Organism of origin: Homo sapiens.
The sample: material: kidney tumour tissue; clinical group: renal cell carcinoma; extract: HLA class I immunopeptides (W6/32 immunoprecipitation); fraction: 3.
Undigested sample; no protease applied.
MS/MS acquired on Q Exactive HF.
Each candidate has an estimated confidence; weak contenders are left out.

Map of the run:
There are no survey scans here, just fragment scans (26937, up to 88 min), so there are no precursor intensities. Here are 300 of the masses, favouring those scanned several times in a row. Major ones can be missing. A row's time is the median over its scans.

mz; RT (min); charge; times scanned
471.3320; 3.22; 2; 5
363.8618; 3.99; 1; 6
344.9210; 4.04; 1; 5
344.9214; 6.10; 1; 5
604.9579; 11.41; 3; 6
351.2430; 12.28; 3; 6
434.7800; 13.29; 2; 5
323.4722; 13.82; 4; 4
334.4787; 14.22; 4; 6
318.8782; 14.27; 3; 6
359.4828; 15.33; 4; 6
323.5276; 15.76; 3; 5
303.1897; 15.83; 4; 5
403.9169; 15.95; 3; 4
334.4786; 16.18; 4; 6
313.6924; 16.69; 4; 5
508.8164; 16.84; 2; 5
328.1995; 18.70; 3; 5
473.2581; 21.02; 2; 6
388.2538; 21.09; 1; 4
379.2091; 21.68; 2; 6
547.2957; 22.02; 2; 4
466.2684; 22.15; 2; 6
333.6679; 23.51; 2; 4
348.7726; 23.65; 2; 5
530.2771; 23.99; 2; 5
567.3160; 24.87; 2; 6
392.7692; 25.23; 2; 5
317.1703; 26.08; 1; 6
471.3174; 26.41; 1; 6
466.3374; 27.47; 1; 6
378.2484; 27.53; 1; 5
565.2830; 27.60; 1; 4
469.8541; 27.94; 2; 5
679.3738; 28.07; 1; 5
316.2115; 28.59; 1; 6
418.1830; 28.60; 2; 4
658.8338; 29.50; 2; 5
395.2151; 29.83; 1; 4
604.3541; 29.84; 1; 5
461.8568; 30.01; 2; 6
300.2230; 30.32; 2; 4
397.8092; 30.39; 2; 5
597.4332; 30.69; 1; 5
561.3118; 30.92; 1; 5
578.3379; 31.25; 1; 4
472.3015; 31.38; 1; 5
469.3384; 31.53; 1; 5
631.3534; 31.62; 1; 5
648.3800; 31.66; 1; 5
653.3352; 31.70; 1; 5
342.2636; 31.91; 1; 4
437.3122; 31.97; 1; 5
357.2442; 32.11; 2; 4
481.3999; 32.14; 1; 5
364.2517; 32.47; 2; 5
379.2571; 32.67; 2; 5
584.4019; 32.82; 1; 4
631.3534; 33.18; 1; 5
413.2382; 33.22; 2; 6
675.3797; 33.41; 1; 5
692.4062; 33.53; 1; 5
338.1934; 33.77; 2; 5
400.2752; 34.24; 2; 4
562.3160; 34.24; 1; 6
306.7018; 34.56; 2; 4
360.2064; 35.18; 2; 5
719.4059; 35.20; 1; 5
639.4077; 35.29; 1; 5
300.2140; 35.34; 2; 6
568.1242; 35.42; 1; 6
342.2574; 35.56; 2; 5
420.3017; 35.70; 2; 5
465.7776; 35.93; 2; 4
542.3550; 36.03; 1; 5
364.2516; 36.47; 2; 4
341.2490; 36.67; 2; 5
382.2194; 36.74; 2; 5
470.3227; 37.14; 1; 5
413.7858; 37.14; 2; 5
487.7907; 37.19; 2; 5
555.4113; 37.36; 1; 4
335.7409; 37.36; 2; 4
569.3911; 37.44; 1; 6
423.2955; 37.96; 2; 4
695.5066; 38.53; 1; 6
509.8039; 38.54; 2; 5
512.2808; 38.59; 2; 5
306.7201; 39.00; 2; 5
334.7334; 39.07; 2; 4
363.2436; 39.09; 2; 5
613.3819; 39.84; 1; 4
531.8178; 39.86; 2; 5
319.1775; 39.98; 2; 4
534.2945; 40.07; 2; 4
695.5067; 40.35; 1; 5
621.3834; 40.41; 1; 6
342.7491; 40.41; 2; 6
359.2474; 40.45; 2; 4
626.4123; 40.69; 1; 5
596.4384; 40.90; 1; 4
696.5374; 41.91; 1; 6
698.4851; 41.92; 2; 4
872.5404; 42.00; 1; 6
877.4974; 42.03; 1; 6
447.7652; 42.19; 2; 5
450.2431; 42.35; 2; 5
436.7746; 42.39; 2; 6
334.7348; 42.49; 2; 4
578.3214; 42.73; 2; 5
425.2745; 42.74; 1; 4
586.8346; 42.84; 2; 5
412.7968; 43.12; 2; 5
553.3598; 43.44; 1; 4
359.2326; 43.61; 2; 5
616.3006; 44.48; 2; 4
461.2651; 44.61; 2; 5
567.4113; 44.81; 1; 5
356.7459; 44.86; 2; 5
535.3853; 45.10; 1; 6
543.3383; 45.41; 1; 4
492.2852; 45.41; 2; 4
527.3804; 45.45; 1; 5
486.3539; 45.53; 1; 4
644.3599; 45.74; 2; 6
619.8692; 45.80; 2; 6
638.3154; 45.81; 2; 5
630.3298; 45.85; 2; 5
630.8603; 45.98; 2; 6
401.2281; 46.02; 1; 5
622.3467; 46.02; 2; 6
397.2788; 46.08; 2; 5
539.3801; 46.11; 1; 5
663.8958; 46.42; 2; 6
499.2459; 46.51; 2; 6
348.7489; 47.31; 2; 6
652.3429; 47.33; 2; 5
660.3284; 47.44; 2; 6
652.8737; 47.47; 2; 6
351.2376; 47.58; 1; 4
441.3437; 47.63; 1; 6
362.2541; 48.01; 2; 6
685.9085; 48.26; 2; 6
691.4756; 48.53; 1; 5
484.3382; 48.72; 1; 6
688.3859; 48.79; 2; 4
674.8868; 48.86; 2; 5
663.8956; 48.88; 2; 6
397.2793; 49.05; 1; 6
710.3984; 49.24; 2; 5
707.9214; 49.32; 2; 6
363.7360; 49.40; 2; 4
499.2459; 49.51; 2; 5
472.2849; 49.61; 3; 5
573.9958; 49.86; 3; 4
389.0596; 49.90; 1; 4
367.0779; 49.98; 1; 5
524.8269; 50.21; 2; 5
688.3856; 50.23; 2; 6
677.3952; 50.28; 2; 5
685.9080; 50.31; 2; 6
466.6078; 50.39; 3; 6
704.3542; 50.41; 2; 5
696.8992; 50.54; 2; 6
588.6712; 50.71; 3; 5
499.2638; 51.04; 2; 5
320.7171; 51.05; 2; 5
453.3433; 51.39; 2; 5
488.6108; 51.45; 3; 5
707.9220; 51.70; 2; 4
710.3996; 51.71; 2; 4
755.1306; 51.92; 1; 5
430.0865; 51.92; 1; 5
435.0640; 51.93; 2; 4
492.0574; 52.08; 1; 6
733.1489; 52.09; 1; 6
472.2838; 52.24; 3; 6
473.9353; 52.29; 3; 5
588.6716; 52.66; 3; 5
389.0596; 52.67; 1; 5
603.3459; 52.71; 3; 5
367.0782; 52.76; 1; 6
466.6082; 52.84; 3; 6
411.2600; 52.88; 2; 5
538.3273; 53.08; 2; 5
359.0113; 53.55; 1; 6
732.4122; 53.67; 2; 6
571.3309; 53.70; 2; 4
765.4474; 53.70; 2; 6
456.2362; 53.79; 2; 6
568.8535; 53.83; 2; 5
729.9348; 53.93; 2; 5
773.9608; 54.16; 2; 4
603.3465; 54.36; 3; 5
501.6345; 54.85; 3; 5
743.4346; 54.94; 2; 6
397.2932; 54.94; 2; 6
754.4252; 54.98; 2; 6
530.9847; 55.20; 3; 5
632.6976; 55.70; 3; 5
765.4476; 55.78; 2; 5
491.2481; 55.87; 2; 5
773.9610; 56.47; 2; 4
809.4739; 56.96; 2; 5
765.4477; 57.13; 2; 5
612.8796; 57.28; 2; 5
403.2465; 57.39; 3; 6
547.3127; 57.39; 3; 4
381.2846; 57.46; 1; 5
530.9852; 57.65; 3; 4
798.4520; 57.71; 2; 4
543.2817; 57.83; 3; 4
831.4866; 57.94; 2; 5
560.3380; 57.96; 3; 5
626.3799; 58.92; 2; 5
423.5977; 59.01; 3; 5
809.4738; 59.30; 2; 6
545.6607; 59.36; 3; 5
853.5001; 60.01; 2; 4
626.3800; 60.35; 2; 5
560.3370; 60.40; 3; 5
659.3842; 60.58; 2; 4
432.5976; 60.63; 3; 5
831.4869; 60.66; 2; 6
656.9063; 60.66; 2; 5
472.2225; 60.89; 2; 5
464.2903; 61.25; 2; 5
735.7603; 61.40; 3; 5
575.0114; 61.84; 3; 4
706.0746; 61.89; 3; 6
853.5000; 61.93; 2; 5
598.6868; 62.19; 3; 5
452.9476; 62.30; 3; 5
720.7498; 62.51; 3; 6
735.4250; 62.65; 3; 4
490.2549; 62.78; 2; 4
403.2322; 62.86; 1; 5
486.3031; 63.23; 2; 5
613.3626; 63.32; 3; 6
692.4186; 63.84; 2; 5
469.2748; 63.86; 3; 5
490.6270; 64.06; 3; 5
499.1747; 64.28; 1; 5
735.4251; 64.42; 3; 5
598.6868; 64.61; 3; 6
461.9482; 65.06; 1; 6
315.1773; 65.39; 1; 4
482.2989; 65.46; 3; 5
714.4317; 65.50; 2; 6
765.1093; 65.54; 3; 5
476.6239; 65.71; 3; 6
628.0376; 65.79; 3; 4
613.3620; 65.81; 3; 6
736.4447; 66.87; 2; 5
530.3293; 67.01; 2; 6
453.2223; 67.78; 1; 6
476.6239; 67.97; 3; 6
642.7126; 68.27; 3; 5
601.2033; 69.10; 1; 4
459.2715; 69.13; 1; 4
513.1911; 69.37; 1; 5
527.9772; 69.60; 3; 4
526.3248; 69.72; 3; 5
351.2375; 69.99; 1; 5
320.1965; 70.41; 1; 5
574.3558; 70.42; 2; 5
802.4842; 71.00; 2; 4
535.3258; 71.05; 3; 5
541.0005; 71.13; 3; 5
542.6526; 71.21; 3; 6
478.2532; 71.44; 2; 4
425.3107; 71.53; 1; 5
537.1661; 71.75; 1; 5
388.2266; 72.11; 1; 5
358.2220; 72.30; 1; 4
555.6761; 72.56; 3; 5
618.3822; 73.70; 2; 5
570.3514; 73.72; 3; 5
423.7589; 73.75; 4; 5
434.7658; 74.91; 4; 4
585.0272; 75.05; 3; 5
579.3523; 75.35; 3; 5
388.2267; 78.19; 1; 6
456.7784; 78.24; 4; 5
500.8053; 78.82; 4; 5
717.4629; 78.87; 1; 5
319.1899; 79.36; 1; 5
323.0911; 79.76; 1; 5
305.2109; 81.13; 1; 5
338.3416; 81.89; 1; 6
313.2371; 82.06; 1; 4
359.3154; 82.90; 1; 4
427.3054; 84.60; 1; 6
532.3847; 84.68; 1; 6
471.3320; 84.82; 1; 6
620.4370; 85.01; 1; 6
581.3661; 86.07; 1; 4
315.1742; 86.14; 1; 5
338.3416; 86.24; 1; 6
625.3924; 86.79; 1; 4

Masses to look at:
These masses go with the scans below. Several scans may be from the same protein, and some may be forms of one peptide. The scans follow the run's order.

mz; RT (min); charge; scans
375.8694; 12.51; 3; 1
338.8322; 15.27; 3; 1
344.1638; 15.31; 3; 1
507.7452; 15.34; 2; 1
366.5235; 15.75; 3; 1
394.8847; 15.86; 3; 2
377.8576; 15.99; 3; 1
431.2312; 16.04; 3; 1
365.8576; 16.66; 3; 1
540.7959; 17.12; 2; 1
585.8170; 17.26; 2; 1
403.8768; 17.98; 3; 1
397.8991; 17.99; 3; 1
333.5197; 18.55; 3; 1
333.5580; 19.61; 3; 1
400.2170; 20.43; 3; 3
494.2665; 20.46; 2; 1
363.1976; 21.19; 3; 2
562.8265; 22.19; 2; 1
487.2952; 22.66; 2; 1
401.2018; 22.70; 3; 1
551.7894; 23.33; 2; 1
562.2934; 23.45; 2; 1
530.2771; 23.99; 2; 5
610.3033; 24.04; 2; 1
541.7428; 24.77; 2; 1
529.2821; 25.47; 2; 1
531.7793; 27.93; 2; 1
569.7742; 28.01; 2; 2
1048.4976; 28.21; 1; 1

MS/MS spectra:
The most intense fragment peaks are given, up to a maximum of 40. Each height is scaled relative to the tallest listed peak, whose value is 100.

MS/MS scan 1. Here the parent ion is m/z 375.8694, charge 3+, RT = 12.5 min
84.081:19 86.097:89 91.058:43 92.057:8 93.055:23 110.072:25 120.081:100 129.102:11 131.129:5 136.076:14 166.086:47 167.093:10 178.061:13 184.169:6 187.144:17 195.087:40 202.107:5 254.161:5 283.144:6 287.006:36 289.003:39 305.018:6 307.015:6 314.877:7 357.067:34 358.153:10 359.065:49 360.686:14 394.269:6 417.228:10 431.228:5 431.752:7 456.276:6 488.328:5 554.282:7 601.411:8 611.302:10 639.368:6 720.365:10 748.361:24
Peptide call: GHYPRHIVF [99%]
Interpreted peaks:
immonium L/I: 86.097
immonium H: 110.072
immonium F: 120.081
immonium Y: 136.076
y1: 166.086
a2: 167.093
b2: 195.087
int(PR): 254.161
b3: 358.153
b7^2: 431.228
int(HYPR): 554.282
b5: 611.302
a6: 720.365
b6: 748.361

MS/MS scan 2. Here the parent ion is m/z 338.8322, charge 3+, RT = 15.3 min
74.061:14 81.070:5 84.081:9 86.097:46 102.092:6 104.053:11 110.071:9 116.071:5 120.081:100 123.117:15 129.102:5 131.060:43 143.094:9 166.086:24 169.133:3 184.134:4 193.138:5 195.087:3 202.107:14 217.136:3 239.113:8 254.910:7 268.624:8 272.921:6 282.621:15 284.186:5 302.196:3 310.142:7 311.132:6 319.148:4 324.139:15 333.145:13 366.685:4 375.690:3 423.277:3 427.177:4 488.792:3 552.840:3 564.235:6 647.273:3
Peptide call: THGMHTLAF [98%]
Interpreted peaks:
a1: 74.061
immonium L/I: 86.097
immonium M: 104.053
immonium H: 110.071
immonium F: 120.081
y1: 166.086
int(HG): 195.087
b2: 239.113
b5^2: 282.621
b6-H2O^2: 324.139
b6^2: 333.145
b4: 427.177
b5: 564.235
b6-H2O: 647.273

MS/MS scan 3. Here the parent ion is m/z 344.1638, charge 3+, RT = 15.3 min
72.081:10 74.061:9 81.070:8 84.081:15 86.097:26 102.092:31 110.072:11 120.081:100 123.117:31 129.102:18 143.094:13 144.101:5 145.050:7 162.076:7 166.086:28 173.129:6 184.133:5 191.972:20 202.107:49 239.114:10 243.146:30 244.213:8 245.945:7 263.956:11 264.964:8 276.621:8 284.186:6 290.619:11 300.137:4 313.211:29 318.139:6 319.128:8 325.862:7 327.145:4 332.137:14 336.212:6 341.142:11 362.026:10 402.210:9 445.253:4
Relative to scan 2, this peptide measures about 15.99 Da heavier. Shared peaks include scan 2's b2 and y1. Moved by the same mass, divided by the ion's charge: that scan's b5^2 to 290.619, b6^2 to 341.142.
Peptide call: THGM(+15.99)HTLAF [95%]
Interpreted peaks:
a1: 74.061
immonium L/I: 86.097
immonium H: 110.072
immonium F: 120.081
y1: 166.086
b2: 239.114
b5^2: 290.619
b6-H2O^2: 332.137
b6^2: 341.142

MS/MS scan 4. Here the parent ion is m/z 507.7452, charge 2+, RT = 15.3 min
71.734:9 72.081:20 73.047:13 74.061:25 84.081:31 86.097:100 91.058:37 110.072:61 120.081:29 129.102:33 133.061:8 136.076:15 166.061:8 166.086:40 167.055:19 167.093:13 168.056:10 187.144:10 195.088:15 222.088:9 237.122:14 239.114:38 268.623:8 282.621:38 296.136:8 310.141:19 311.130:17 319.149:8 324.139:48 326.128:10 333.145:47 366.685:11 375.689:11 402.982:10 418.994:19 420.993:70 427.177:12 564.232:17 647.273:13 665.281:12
Same neutral mass as scan 2, at another charge and at about the same time. Recurring here: scan 2's b2, b4, b5, b5^2, b6^2 and y1.
Peptide call: THGMHTLAF [99%]
Interpreted peaks:
a1: 74.061
immonium L/I: 86.097
immonium H: 110.072
immonium F: 120.081
y1: 166.086
int(HG-CO): 167.093
int(HG): 195.088
y2: 237.122
b2: 239.114
b5^2: 282.621
b3: 296.136
b6-H2O^2: 324.139
int(HGM): 326.128
b6^2: 333.145
b4: 427.177
b5: 564.232
b6-H2O: 647.273
b6: 665.281

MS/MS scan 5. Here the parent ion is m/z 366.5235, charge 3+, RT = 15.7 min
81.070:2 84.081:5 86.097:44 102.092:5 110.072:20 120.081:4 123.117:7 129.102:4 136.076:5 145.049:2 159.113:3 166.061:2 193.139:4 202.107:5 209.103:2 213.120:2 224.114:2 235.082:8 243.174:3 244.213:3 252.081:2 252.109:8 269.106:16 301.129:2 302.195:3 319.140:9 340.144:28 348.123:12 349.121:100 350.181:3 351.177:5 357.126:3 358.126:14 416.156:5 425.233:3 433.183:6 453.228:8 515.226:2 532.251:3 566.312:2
Peptide call: MHALLVNHY [99%]
Interpreted peaks:
immonium L/I: 86.097
immonium H: 110.072
immonium Y: 136.076
int(HA): 209.103
int(NH-CO): 224.114
int(NH): 252.109
b2: 269.106
y2-H2O: 301.129
y2: 319.140
b3: 340.144
int(VNH): 351.177
y3-NH3: 416.156
a4: 425.233
y3: 433.183
b4: 453.228
y4-NH3: 515.226
y4: 532.251
b5: 566.312

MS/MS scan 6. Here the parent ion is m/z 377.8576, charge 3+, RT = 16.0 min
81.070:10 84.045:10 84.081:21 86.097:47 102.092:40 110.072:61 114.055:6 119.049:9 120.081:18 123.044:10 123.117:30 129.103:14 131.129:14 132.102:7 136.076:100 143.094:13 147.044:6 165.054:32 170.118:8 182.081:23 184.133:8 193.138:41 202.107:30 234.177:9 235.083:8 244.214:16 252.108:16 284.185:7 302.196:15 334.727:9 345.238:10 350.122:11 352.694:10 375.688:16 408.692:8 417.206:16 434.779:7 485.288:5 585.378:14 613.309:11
Peptide call: NHTFLHTVY [98%]
Interpreted peaks:
immonium L/I: 86.097
immonium H: 110.072
immonium F: 120.081
immonium Y: 136.076
y1: 182.081
b2-NH3: 235.083
b2: 252.108
b6^2: 375.688
b7-H2O^2: 417.206
b5: 613.309

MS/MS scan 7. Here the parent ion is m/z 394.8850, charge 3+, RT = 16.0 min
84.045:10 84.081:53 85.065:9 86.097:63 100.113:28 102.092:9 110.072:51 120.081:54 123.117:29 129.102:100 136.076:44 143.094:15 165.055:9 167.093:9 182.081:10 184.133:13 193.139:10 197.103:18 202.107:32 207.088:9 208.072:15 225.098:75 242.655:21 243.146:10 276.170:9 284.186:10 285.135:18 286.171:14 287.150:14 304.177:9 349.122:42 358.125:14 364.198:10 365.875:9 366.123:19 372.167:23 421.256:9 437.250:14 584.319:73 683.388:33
Peptide call: SHFKVFRVY [99%]
Interpreted peaks:
immonium K-NH3: 84.081
immonium H: 110.072
immonium F: 120.081
immonium Y: 136.076
y1: 182.081
a2: 197.103
b2-H2O: 207.088
b2: 225.098
y8^3: 365.875
b3: 372.167
y3: 437.250
y4: 584.319
y5: 683.388

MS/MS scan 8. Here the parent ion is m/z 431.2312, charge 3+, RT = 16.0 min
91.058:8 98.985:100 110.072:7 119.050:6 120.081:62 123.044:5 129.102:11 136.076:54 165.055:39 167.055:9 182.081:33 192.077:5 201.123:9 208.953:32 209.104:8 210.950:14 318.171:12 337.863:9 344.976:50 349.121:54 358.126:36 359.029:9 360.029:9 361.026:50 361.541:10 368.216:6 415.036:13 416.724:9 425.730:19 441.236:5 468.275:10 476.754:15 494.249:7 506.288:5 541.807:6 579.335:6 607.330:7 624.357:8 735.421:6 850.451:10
Peptide call: AHREIKDIFY [99%]
Interpreted peaks:
immonium H: 110.072
immonium F: 120.081
immonium Y: 136.076
y1: 182.081
b2: 209.104
b6^2: 368.216
b7-H2O^2: 416.724
b7^2: 425.730
b4: 494.249
a5: 579.335
b5: 607.330
b6: 735.421
b7: 850.451

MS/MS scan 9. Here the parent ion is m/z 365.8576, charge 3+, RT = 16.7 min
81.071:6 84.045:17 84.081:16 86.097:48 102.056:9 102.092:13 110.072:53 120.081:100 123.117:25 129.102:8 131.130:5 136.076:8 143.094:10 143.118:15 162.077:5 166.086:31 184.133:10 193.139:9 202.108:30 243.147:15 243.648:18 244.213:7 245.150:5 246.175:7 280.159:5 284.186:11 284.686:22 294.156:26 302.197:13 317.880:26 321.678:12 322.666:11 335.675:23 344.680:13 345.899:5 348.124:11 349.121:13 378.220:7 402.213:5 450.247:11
Peptide call: HQAIHTIEF [90%]
Interpreted peaks:
immonium E-H2O: 84.045
immonium L/I: 86.097
immonium E: 102.056
immonium H: 110.072
immonium F: 120.081
y1: 166.086
b5^2: 294.156
b6-H2O^2: 335.675
b6^2: 344.680
b4: 450.247

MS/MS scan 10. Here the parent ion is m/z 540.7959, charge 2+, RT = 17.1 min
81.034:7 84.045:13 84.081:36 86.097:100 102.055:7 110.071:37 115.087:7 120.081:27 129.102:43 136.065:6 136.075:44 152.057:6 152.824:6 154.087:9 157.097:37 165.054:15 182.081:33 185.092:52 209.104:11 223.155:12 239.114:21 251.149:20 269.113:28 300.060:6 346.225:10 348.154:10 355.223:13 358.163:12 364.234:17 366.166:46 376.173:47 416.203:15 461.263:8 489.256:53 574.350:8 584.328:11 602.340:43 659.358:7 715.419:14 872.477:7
Peptide call: THHIIIPSY [99%]
Interpreted peaks:
immonium L/I: 86.097
immonium H: 110.071
immonium Y: 136.075
int(PS-CO): 157.097
y1: 182.081
int(PS): 185.092
int(HI-CO): 223.155
b2: 239.114
int(HI): 251.149
y2: 269.113
y3-H2O: 348.154
b3-H2O: 358.163
int(HII): 364.234
y3: 366.166
b3: 376.173
a4: 461.263
b4: 489.256
b5-H2O: 584.328
b5: 602.340
b6: 715.419

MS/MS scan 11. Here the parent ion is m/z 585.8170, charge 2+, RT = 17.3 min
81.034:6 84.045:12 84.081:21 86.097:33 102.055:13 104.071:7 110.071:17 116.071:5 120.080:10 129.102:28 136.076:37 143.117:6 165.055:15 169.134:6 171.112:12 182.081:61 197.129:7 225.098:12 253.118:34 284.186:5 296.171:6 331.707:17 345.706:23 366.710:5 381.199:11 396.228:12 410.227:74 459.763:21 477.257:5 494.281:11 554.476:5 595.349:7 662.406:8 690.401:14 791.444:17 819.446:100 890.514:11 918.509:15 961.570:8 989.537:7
Peptide call: SHRLPVEVAY [99%]
Interpreted peaks:
immonium E-H2O: 84.045
immonium L/I: 86.097
immonium E: 102.055
immonium H: 110.071
immonium Y: 136.076
int(VA-CO): 143.117
int(PV-CO): 169.134
int(VA): 171.112
y1: 182.081
int(PV): 197.129
b2: 225.098
y2: 253.118
b5^2: 296.171
b6^2: 345.706
b3: 381.199
b7^2: 410.227
b8^2: 459.763
b4-NH3: 477.257
b4: 494.281
a6: 662.406
b6: 690.401
b7: 819.446
a8: 890.514
b8: 918.509
b9: 989.537

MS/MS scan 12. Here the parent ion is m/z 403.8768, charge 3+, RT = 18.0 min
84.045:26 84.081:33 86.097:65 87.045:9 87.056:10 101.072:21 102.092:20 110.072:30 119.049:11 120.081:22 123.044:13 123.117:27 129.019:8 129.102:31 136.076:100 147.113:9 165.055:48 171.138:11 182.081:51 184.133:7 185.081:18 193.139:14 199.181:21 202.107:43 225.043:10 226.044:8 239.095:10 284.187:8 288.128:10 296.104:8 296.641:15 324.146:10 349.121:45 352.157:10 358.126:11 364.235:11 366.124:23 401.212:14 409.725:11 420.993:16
Peptide call: LLHWHNQVY [90%]
Interpreted peaks:
immonium Q-NH3: 84.045
immonium L/I: 86.097
immonium N: 87.056
immonium Q: 101.072
immonium H: 110.072
immonium Y: 136.076
y1: 182.081
a2: 199.181
b3: 364.235
b6^2: 401.212

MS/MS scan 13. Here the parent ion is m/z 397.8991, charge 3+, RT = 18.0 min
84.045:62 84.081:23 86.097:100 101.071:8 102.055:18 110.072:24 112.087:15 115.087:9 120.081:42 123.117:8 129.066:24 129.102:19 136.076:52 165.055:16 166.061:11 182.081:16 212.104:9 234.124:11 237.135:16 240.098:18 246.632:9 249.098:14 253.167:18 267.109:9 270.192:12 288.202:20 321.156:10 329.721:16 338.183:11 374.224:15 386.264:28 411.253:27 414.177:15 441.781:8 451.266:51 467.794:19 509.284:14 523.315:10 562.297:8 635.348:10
Peptide call: EQLRTIIRY [99%]
Interpreted peaks:
immonium E-H2O: 84.045
immonium L/I: 86.097
immonium Q: 101.071
a1: 102.055
immonium R-NH3: 112.087
immonium Y: 136.076
y1: 182.081
b2-H2O: 240.098
int(LR): 270.192
y2-NH3: 321.156
y2: 338.183
y6^2: 411.253
y3: 451.266
y7^2: 467.794
b4-H2O: 509.284
y8-NH3^2: 523.315

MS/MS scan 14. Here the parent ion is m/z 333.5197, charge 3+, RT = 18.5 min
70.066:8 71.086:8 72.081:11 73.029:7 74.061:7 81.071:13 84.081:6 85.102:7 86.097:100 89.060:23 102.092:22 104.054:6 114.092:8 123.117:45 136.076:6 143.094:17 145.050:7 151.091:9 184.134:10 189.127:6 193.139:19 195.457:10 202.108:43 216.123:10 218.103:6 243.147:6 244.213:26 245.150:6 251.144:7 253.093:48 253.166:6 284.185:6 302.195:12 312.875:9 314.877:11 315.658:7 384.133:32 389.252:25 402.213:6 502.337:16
Peptide call: DHMIIRTL [98%]
Interpreted peaks:
immonium T: 74.061
immonium L/I: 86.097
immonium M: 104.054
y1-H2O: 114.092
b2: 253.093
b3: 384.133
y3: 389.252
y4: 502.337

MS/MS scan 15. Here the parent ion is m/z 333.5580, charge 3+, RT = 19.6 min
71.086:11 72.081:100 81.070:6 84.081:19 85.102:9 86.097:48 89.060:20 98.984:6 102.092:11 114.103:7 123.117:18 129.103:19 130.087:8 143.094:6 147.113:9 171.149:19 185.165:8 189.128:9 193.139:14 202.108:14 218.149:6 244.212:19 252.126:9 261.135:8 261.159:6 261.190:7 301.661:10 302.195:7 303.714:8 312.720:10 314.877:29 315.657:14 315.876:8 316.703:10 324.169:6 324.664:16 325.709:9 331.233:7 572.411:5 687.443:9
Peptide call: VVLDKLLAK [99%]
Interpreted peaks:
immonium V: 72.081
immonium K-NH3: 84.081
immonium L/I: 86.097
y1-H2O: 129.103
y1-NH3: 130.087
y1: 147.113
a2: 171.149
y2: 218.149
y3: 331.233
y5: 572.411
y6: 687.443

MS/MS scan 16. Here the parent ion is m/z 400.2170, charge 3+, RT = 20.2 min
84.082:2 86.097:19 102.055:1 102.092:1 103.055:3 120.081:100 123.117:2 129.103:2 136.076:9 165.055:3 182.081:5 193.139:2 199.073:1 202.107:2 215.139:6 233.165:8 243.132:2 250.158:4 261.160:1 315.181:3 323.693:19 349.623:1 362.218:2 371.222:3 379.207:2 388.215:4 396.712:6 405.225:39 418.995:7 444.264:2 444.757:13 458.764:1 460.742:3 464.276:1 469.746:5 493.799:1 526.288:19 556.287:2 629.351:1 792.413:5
Peptide call: FLEPRARFY [99%]
Interpreted peaks:
immonium L/I: 86.097
immonium E: 102.055
immonium F: 120.081
immonium Y: 136.076
y1: 182.081
a2: 233.165
y3^2: 243.132
b2: 261.160
y6-NH3^2: 396.712
y6^2: 405.225
y7-H2O^2: 460.742
y7^2: 469.746
y8^2: 526.288
y4: 556.287
y6-NH3: 792.413

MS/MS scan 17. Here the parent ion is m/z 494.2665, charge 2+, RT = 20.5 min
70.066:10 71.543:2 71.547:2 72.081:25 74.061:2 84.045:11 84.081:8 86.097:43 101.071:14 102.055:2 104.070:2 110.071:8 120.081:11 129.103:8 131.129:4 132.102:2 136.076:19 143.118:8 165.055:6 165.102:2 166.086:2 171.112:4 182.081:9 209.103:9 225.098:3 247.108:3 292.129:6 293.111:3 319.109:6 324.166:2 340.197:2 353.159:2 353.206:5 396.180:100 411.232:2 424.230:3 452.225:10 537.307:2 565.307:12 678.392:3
Peptide call: AHSGVLLQY [99%]
Interpreted peaks:
immonium V: 72.081
immonium Q-NH3: 84.045
immonium L/I: 86.097
immonium Q: 101.071
immonium H: 110.071
immonium Y: 136.076
y1: 182.081
b2: 209.103
y2-H2O: 292.129
y2-NH3: 293.111
b4: 353.159
a5: 424.230
b5: 452.225
b6: 565.307
b7: 678.392

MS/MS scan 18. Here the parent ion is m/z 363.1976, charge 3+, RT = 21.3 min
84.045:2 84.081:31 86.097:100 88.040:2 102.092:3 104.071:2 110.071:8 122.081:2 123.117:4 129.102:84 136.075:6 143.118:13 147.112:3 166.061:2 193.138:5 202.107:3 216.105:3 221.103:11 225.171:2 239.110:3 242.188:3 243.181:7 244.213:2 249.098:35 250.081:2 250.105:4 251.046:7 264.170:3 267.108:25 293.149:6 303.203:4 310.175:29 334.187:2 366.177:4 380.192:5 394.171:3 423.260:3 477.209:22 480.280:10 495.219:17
Peptide call: EHIDLGIKY [99%]
Interpreted peaks:
immonium E-H2O: 84.045
immonium K-NH3: 84.081
immonium L/I: 86.097
immonium D: 88.040
immonium H: 110.071
immonium Y: 136.075
a2: 239.110
int(IK): 242.188
b2-H2O: 249.098
b2: 267.108
y2-NH3: 293.149
y2: 310.175
int(HID): 366.177
b3: 380.192
y3: 423.260
b4-H2O: 477.209
y4: 480.280
b4: 495.219

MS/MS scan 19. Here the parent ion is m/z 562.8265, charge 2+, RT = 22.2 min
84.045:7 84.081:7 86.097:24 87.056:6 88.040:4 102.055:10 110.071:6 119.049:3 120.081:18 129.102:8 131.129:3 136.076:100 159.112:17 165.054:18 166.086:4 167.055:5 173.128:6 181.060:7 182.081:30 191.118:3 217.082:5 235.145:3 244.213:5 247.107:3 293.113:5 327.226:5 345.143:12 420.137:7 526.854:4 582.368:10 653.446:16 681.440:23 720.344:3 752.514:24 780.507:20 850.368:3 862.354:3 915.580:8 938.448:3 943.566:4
Peptide call: LIRAQVVYY [99%]
Interpreted peaks:
immonium Q-NH3: 84.045
immonium L/I: 86.097
immonium Y: 136.076
y1: 182.081
y2: 345.143
b5: 582.368
a6: 653.446
b6: 681.440
a7: 752.514
b7: 780.507
a8: 915.580
b8: 943.566

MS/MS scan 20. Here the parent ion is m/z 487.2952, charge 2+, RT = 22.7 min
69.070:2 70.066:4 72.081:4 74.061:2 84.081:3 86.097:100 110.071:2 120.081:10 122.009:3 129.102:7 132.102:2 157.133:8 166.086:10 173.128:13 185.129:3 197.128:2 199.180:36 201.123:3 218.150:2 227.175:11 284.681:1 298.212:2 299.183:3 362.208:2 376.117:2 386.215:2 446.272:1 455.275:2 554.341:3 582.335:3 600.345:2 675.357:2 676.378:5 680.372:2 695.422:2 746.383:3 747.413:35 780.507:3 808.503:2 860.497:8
Peptide call: ILAARSPVF [99%]
Interpreted peaks:
immonium P: 70.066
immonium V: 72.081
immonium L/I: 86.097
immonium F: 120.081
int(LA-CO): 157.133
y1: 166.086
int(LA): 185.129
int(PV): 197.128
a2: 199.180
b2: 227.175
b3: 298.212
int(AAR): 299.183
y3: 362.208
int(AARS): 386.215
y6: 676.378
y7: 747.413
a8: 780.507
b8: 808.503
y8: 860.497

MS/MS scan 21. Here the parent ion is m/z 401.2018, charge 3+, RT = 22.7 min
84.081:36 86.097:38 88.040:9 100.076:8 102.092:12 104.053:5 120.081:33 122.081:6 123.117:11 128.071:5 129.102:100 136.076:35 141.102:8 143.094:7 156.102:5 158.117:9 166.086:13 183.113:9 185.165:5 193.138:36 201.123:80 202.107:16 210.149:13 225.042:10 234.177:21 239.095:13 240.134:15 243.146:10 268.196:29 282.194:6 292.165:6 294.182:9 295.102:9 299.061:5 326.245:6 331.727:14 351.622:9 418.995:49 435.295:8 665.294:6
Peptide call: DLYKQMEKF [90%]
Interpreted peaks:
immonium K-NH3: 84.081
immonium L/I: 86.097
a1: 88.040
immonium M: 104.053
immonium F: 120.081
immonium Y: 136.076
y1: 166.086
a2: 201.123
y2: 294.182
y5-NH3: 665.294

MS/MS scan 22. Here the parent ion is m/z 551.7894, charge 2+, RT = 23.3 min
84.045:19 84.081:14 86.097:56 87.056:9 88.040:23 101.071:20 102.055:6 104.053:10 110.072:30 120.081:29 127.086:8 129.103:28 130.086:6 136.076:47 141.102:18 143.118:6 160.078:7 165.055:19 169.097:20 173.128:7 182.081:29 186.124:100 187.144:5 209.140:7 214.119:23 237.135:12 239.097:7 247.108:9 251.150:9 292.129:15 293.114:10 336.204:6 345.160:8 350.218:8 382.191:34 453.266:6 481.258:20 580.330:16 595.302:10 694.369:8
Peptide call: NVMIHVVQY [98%]
Interpreted peaks:
immonium Q-NH3: 84.045
immonium L/I: 86.097
a1: 87.056
immonium Q: 101.071
immonium M: 104.053
immonium H: 110.072
immonium Y: 136.076
y1: 182.081
a2: 186.124
int(HV-CO): 209.140
b2: 214.119
int(HV): 237.135
int(IH): 251.150
y2-H2O: 292.129
y2-NH3: 293.114
int(HVV): 336.204
b3: 345.160
int(IHV): 350.218
int(MIH): 382.191
int(VMIH): 481.258
b5: 595.302
b6: 694.369

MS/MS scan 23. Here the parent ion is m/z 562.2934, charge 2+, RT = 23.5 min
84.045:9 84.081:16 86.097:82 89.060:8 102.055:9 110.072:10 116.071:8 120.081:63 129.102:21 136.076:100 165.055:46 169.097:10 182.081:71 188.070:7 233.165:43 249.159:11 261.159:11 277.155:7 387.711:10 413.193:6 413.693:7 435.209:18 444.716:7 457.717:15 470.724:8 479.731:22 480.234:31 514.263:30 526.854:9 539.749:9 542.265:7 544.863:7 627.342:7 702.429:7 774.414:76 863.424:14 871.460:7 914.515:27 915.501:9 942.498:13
Peptide call: FILREDPAY [95%]
Interpreted peaks:
immonium E-H2O: 84.045
immonium L/I: 86.097
immonium E: 102.055
immonium F: 120.081
immonium Y: 136.076
int(PA): 169.097
y1: 182.081
a2: 233.165
b2: 261.159
b6^2: 387.711
int(LRED): 514.263
b6: 774.414
y7: 863.424
b7: 871.460
b8: 942.498

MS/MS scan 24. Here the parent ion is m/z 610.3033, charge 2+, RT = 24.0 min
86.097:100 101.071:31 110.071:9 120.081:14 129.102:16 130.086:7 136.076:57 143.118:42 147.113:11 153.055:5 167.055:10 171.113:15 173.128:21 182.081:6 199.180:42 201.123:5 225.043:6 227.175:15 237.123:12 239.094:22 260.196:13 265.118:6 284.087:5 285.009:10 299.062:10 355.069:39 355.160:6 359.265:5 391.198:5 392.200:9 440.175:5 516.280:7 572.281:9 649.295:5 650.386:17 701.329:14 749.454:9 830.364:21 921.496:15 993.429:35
Peptide call: LLYEEARYY [99%]
Interpreted peaks:
immonium L/I: 86.097
immonium Y: 136.076
y1: 182.081
a2: 199.180
b2: 227.175
y4: 572.281
y5: 701.329
y6: 830.364
y7: 993.429

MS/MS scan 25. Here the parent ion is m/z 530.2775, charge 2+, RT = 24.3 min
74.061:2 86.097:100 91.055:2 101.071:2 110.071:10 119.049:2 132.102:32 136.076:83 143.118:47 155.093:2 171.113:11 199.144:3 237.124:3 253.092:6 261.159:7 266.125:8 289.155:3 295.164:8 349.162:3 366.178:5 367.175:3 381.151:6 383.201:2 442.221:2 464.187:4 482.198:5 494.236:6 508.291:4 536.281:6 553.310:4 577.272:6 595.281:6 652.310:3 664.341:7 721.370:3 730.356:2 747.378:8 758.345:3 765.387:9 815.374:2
Peptide call: GLIDHQTYL [98%]
Interpreted peaks:
immonium T: 74.061
immonium L/I: 86.097
immonium Q: 101.071
immonium H: 110.071
y1: 132.102
immonium Y: 136.076
a2: 143.118
b2: 171.113
int(DH): 253.092
int(HQ): 266.125
y2: 295.164
int(IDH): 366.178
int(DHQ): 381.151
b7^2: 383.201
int(DHQT): 482.198
int(IDHQ): 494.236
a5: 508.291
b5: 536.281
b6: 664.341
b7-H2O: 747.378
y6-H2O: 758.345
b7: 765.387

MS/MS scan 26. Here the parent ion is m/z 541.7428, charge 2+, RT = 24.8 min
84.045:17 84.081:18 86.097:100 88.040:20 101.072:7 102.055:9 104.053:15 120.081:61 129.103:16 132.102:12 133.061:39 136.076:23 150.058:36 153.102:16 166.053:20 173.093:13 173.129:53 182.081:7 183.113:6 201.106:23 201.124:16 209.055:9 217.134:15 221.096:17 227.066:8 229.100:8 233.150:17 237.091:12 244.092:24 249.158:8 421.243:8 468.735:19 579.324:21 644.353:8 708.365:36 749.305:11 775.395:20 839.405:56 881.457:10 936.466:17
Peptide call: DQMM(+15.99)RAIAM [95%]; or DQM(+15.99)MRAIAM [5%]
The site of the modification is ambiguous.
Interpreted peaks (best match):
immonium Q-NH3: 84.045
immonium L/I: 86.097
a1: 88.040
immonium Q: 101.072
immonium M: 104.053
y1: 150.058
y2: 221.096
b2-NH3: 227.066
b2: 244.092
y6-CH4SO: 644.353
y6: 708.365
b6: 749.305
y7-CH4SO: 775.395
y7: 839.405

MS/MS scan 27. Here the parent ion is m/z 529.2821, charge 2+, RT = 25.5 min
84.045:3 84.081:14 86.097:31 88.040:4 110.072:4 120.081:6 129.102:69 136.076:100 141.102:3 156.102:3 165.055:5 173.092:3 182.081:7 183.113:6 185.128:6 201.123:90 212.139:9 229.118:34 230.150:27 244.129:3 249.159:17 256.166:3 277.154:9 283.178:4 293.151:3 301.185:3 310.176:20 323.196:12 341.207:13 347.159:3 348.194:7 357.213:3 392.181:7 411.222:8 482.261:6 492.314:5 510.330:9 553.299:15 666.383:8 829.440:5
Peptide call: DLYLAATKY [99%]
Interpreted peaks:
immonium K-NH3: 84.081
immonium L/I: 86.097
a1: 88.040
immonium Y: 136.076
int(AT): 173.092
y1: 182.081
int(LA): 185.128
a2: 201.123
int(TK-H2O): 212.139
b2: 229.118
int(TK): 230.150
int(AAT): 244.129
int(LAA): 256.166
y5^2: 277.154
int(ATK-H2O): 283.178
y2-NH3: 293.151
int(ATK): 301.185
y2: 310.176
int(YLA): 348.194
int(LAAT): 357.213
b3: 392.181
y3: 411.222
y4: 482.261
y5: 553.299
y6: 666.383
y7: 829.440

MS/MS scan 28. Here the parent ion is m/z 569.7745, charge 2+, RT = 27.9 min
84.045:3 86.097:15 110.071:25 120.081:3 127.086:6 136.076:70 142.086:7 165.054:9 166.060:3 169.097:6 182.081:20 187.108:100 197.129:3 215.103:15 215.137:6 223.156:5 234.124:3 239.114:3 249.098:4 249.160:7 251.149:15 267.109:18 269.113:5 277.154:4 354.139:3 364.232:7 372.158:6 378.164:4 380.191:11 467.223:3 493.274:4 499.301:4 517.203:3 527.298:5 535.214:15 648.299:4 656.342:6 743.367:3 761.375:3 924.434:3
Peptide call: DVYLLHESY [99%]
Interpreted peaks:
immonium E-H2O: 84.045
immonium L/I: 86.097
immonium H: 110.071
immonium Y: 136.076
y1: 182.081
a2: 187.108
b2: 215.103
int(LH-CO): 223.156
int(HE-CO): 239.114
int(HE-H2O): 249.098
int(YL-CO): 249.160
int(LH): 251.149
int(HE): 267.109
y2: 269.113
int(YL): 277.154
int(HES): 354.139
int(LLH): 364.232
b3: 378.164
int(LHE): 380.191
int(LHES): 467.223
int(LLHE): 493.274
y4-H2O: 517.203
int(YLLH): 527.298
y4: 535.214
y5: 648.299
y6-H2O: 743.367
y6: 761.375
y7: 924.434

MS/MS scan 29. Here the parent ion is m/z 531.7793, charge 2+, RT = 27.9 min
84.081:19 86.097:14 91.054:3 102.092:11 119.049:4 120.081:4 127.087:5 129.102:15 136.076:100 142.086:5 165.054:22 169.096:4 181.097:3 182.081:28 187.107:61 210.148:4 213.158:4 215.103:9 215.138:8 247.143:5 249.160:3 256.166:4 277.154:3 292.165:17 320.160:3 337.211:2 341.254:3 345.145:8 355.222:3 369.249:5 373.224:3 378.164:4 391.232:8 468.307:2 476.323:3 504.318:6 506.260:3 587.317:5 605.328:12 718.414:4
Peptide call: DVYKVIYY [99%]
Interpreted peaks:
immonium K-NH3: 84.081
immonium L/I: 86.097
immonium Y: 136.076
y1: 182.081
a2: 187.107
int(VI): 213.158
b2: 215.103
int(IY-CO): 249.160
int(IY): 277.154
int(YK): 292.165
int(KVI): 341.254
y2: 345.145
b3: 378.164
int(VYK): 391.232
int(YKVI): 504.318
b4: 506.260
b5-H2O: 587.317
b5: 605.328
b6: 718.414

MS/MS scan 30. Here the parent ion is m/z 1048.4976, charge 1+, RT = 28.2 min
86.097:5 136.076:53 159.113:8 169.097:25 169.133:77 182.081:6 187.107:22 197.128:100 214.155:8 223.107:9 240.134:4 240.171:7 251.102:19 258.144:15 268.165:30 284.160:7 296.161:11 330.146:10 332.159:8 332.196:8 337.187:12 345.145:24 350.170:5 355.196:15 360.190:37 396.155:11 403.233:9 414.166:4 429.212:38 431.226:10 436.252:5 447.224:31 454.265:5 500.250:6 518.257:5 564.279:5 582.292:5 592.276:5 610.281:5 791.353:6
Peptide call: SVAPVYSYY [99%]
Interpreted peaks:
immonium Y: 136.076
a2: 159.113
y1: 182.081
b2: 187.107
b3: 258.144
int(VAP): 268.165
int(VYS-H2O): 332.159
b4-H2O: 337.187
y2: 345.145
int(VYS): 350.170
b4: 355.196
int(PVY): 360.190
y3-H2O: 414.166
int(APVY): 431.226
b5-H2O: 436.252
int(PVYS): 447.224
b5: 454.265
y6: 791.353

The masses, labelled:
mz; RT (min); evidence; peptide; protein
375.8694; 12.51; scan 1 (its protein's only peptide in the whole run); GHYPRHIVF; MTMR14 (rests on one peptide)
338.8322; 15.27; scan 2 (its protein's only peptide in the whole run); THGMHTLAF; AMFR (rests on one peptide)
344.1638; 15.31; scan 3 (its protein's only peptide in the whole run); THGM(+15.99)HTLAF; AMFR (rests on one peptide)
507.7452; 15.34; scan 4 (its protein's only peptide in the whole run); THGMHTLAF; AMFR (rests on one peptide)
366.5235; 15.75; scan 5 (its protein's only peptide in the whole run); MHALLVNHY; RETSAT (rests on one peptide)
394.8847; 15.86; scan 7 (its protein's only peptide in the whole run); SHFKVFRVY; USP47 (rests on one peptide)
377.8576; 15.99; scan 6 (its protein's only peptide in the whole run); NHTFLHTVY; HLA-DMA (rests on one peptide)
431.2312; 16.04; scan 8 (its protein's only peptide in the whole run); AHREIKDIFY; CYP51A1 (rests on one peptide)
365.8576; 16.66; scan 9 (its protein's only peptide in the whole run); HQAIHTIEF; TCIRG1 (rests on one peptide)
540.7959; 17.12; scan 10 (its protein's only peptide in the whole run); THHIIIPSY; SMARCC2 (rests on one peptide)
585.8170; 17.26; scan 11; SHRLPVEVAY; PLEC
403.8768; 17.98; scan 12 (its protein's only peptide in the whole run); LLHWHNQVY; EXOC3L2 (rests on one peptide)
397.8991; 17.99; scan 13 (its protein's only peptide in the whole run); EQLRTIIRY; BIRC6 (rests on one peptide)
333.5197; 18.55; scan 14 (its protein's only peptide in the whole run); DHMIIRTL; RBP1 (rests on one peptide)
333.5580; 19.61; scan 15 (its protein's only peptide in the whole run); VVLDKLLAK; SMARCA1 (rests on one peptide)
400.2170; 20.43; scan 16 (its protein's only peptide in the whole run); FLEPRARFY; SGK1 (or a close relative) (rests on one peptide)
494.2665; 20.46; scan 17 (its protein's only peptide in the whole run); AHSGVLLQY; CS (rests on one peptide)
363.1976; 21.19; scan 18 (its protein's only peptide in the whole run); EHIDLGIKY; RPL11 (rests on one peptide)
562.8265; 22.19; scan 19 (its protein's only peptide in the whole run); LIRAQVVYY; BIN3 (rests on one peptide)
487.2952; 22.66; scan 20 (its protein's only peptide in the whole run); ILAARSPVF; SPOP (rests on one peptide)
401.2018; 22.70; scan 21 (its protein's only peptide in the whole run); DLYKQMEKF; ICA1 (rests on one peptide)
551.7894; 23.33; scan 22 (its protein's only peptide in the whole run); NVMIHVVQY; SRD5A3 (rests on one peptide)
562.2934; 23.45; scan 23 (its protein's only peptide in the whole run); FILREDPAY; PLEK (rests on one peptide)
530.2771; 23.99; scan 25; GLIDHQTYL; PLEC
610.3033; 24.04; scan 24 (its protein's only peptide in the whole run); LLYEEARYY; KCTD15 (rests on one peptide)
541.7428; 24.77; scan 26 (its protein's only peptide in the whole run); DQMM(+15.99)RAIAM (site uncertain); HUWE1 (rests on one peptide)
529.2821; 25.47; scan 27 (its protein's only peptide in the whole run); DLYLAATKY; KLHL28 (rests on one peptide)
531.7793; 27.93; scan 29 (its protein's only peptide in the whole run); DVYKVIYY; FCER1A (rests on one peptide)
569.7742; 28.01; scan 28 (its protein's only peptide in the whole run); DVYLLHESY; MAN1A1 (rests on one peptide)
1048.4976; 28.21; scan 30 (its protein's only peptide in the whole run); SVAPVYSYY; AEBP1 (rests on one peptide)

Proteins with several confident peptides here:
- Scans 11 and 25: 2 peptides of Plectin (PLEC, Q15149). These scans cover residues 4195-4204 and 4298-4306 of its 4684 residues.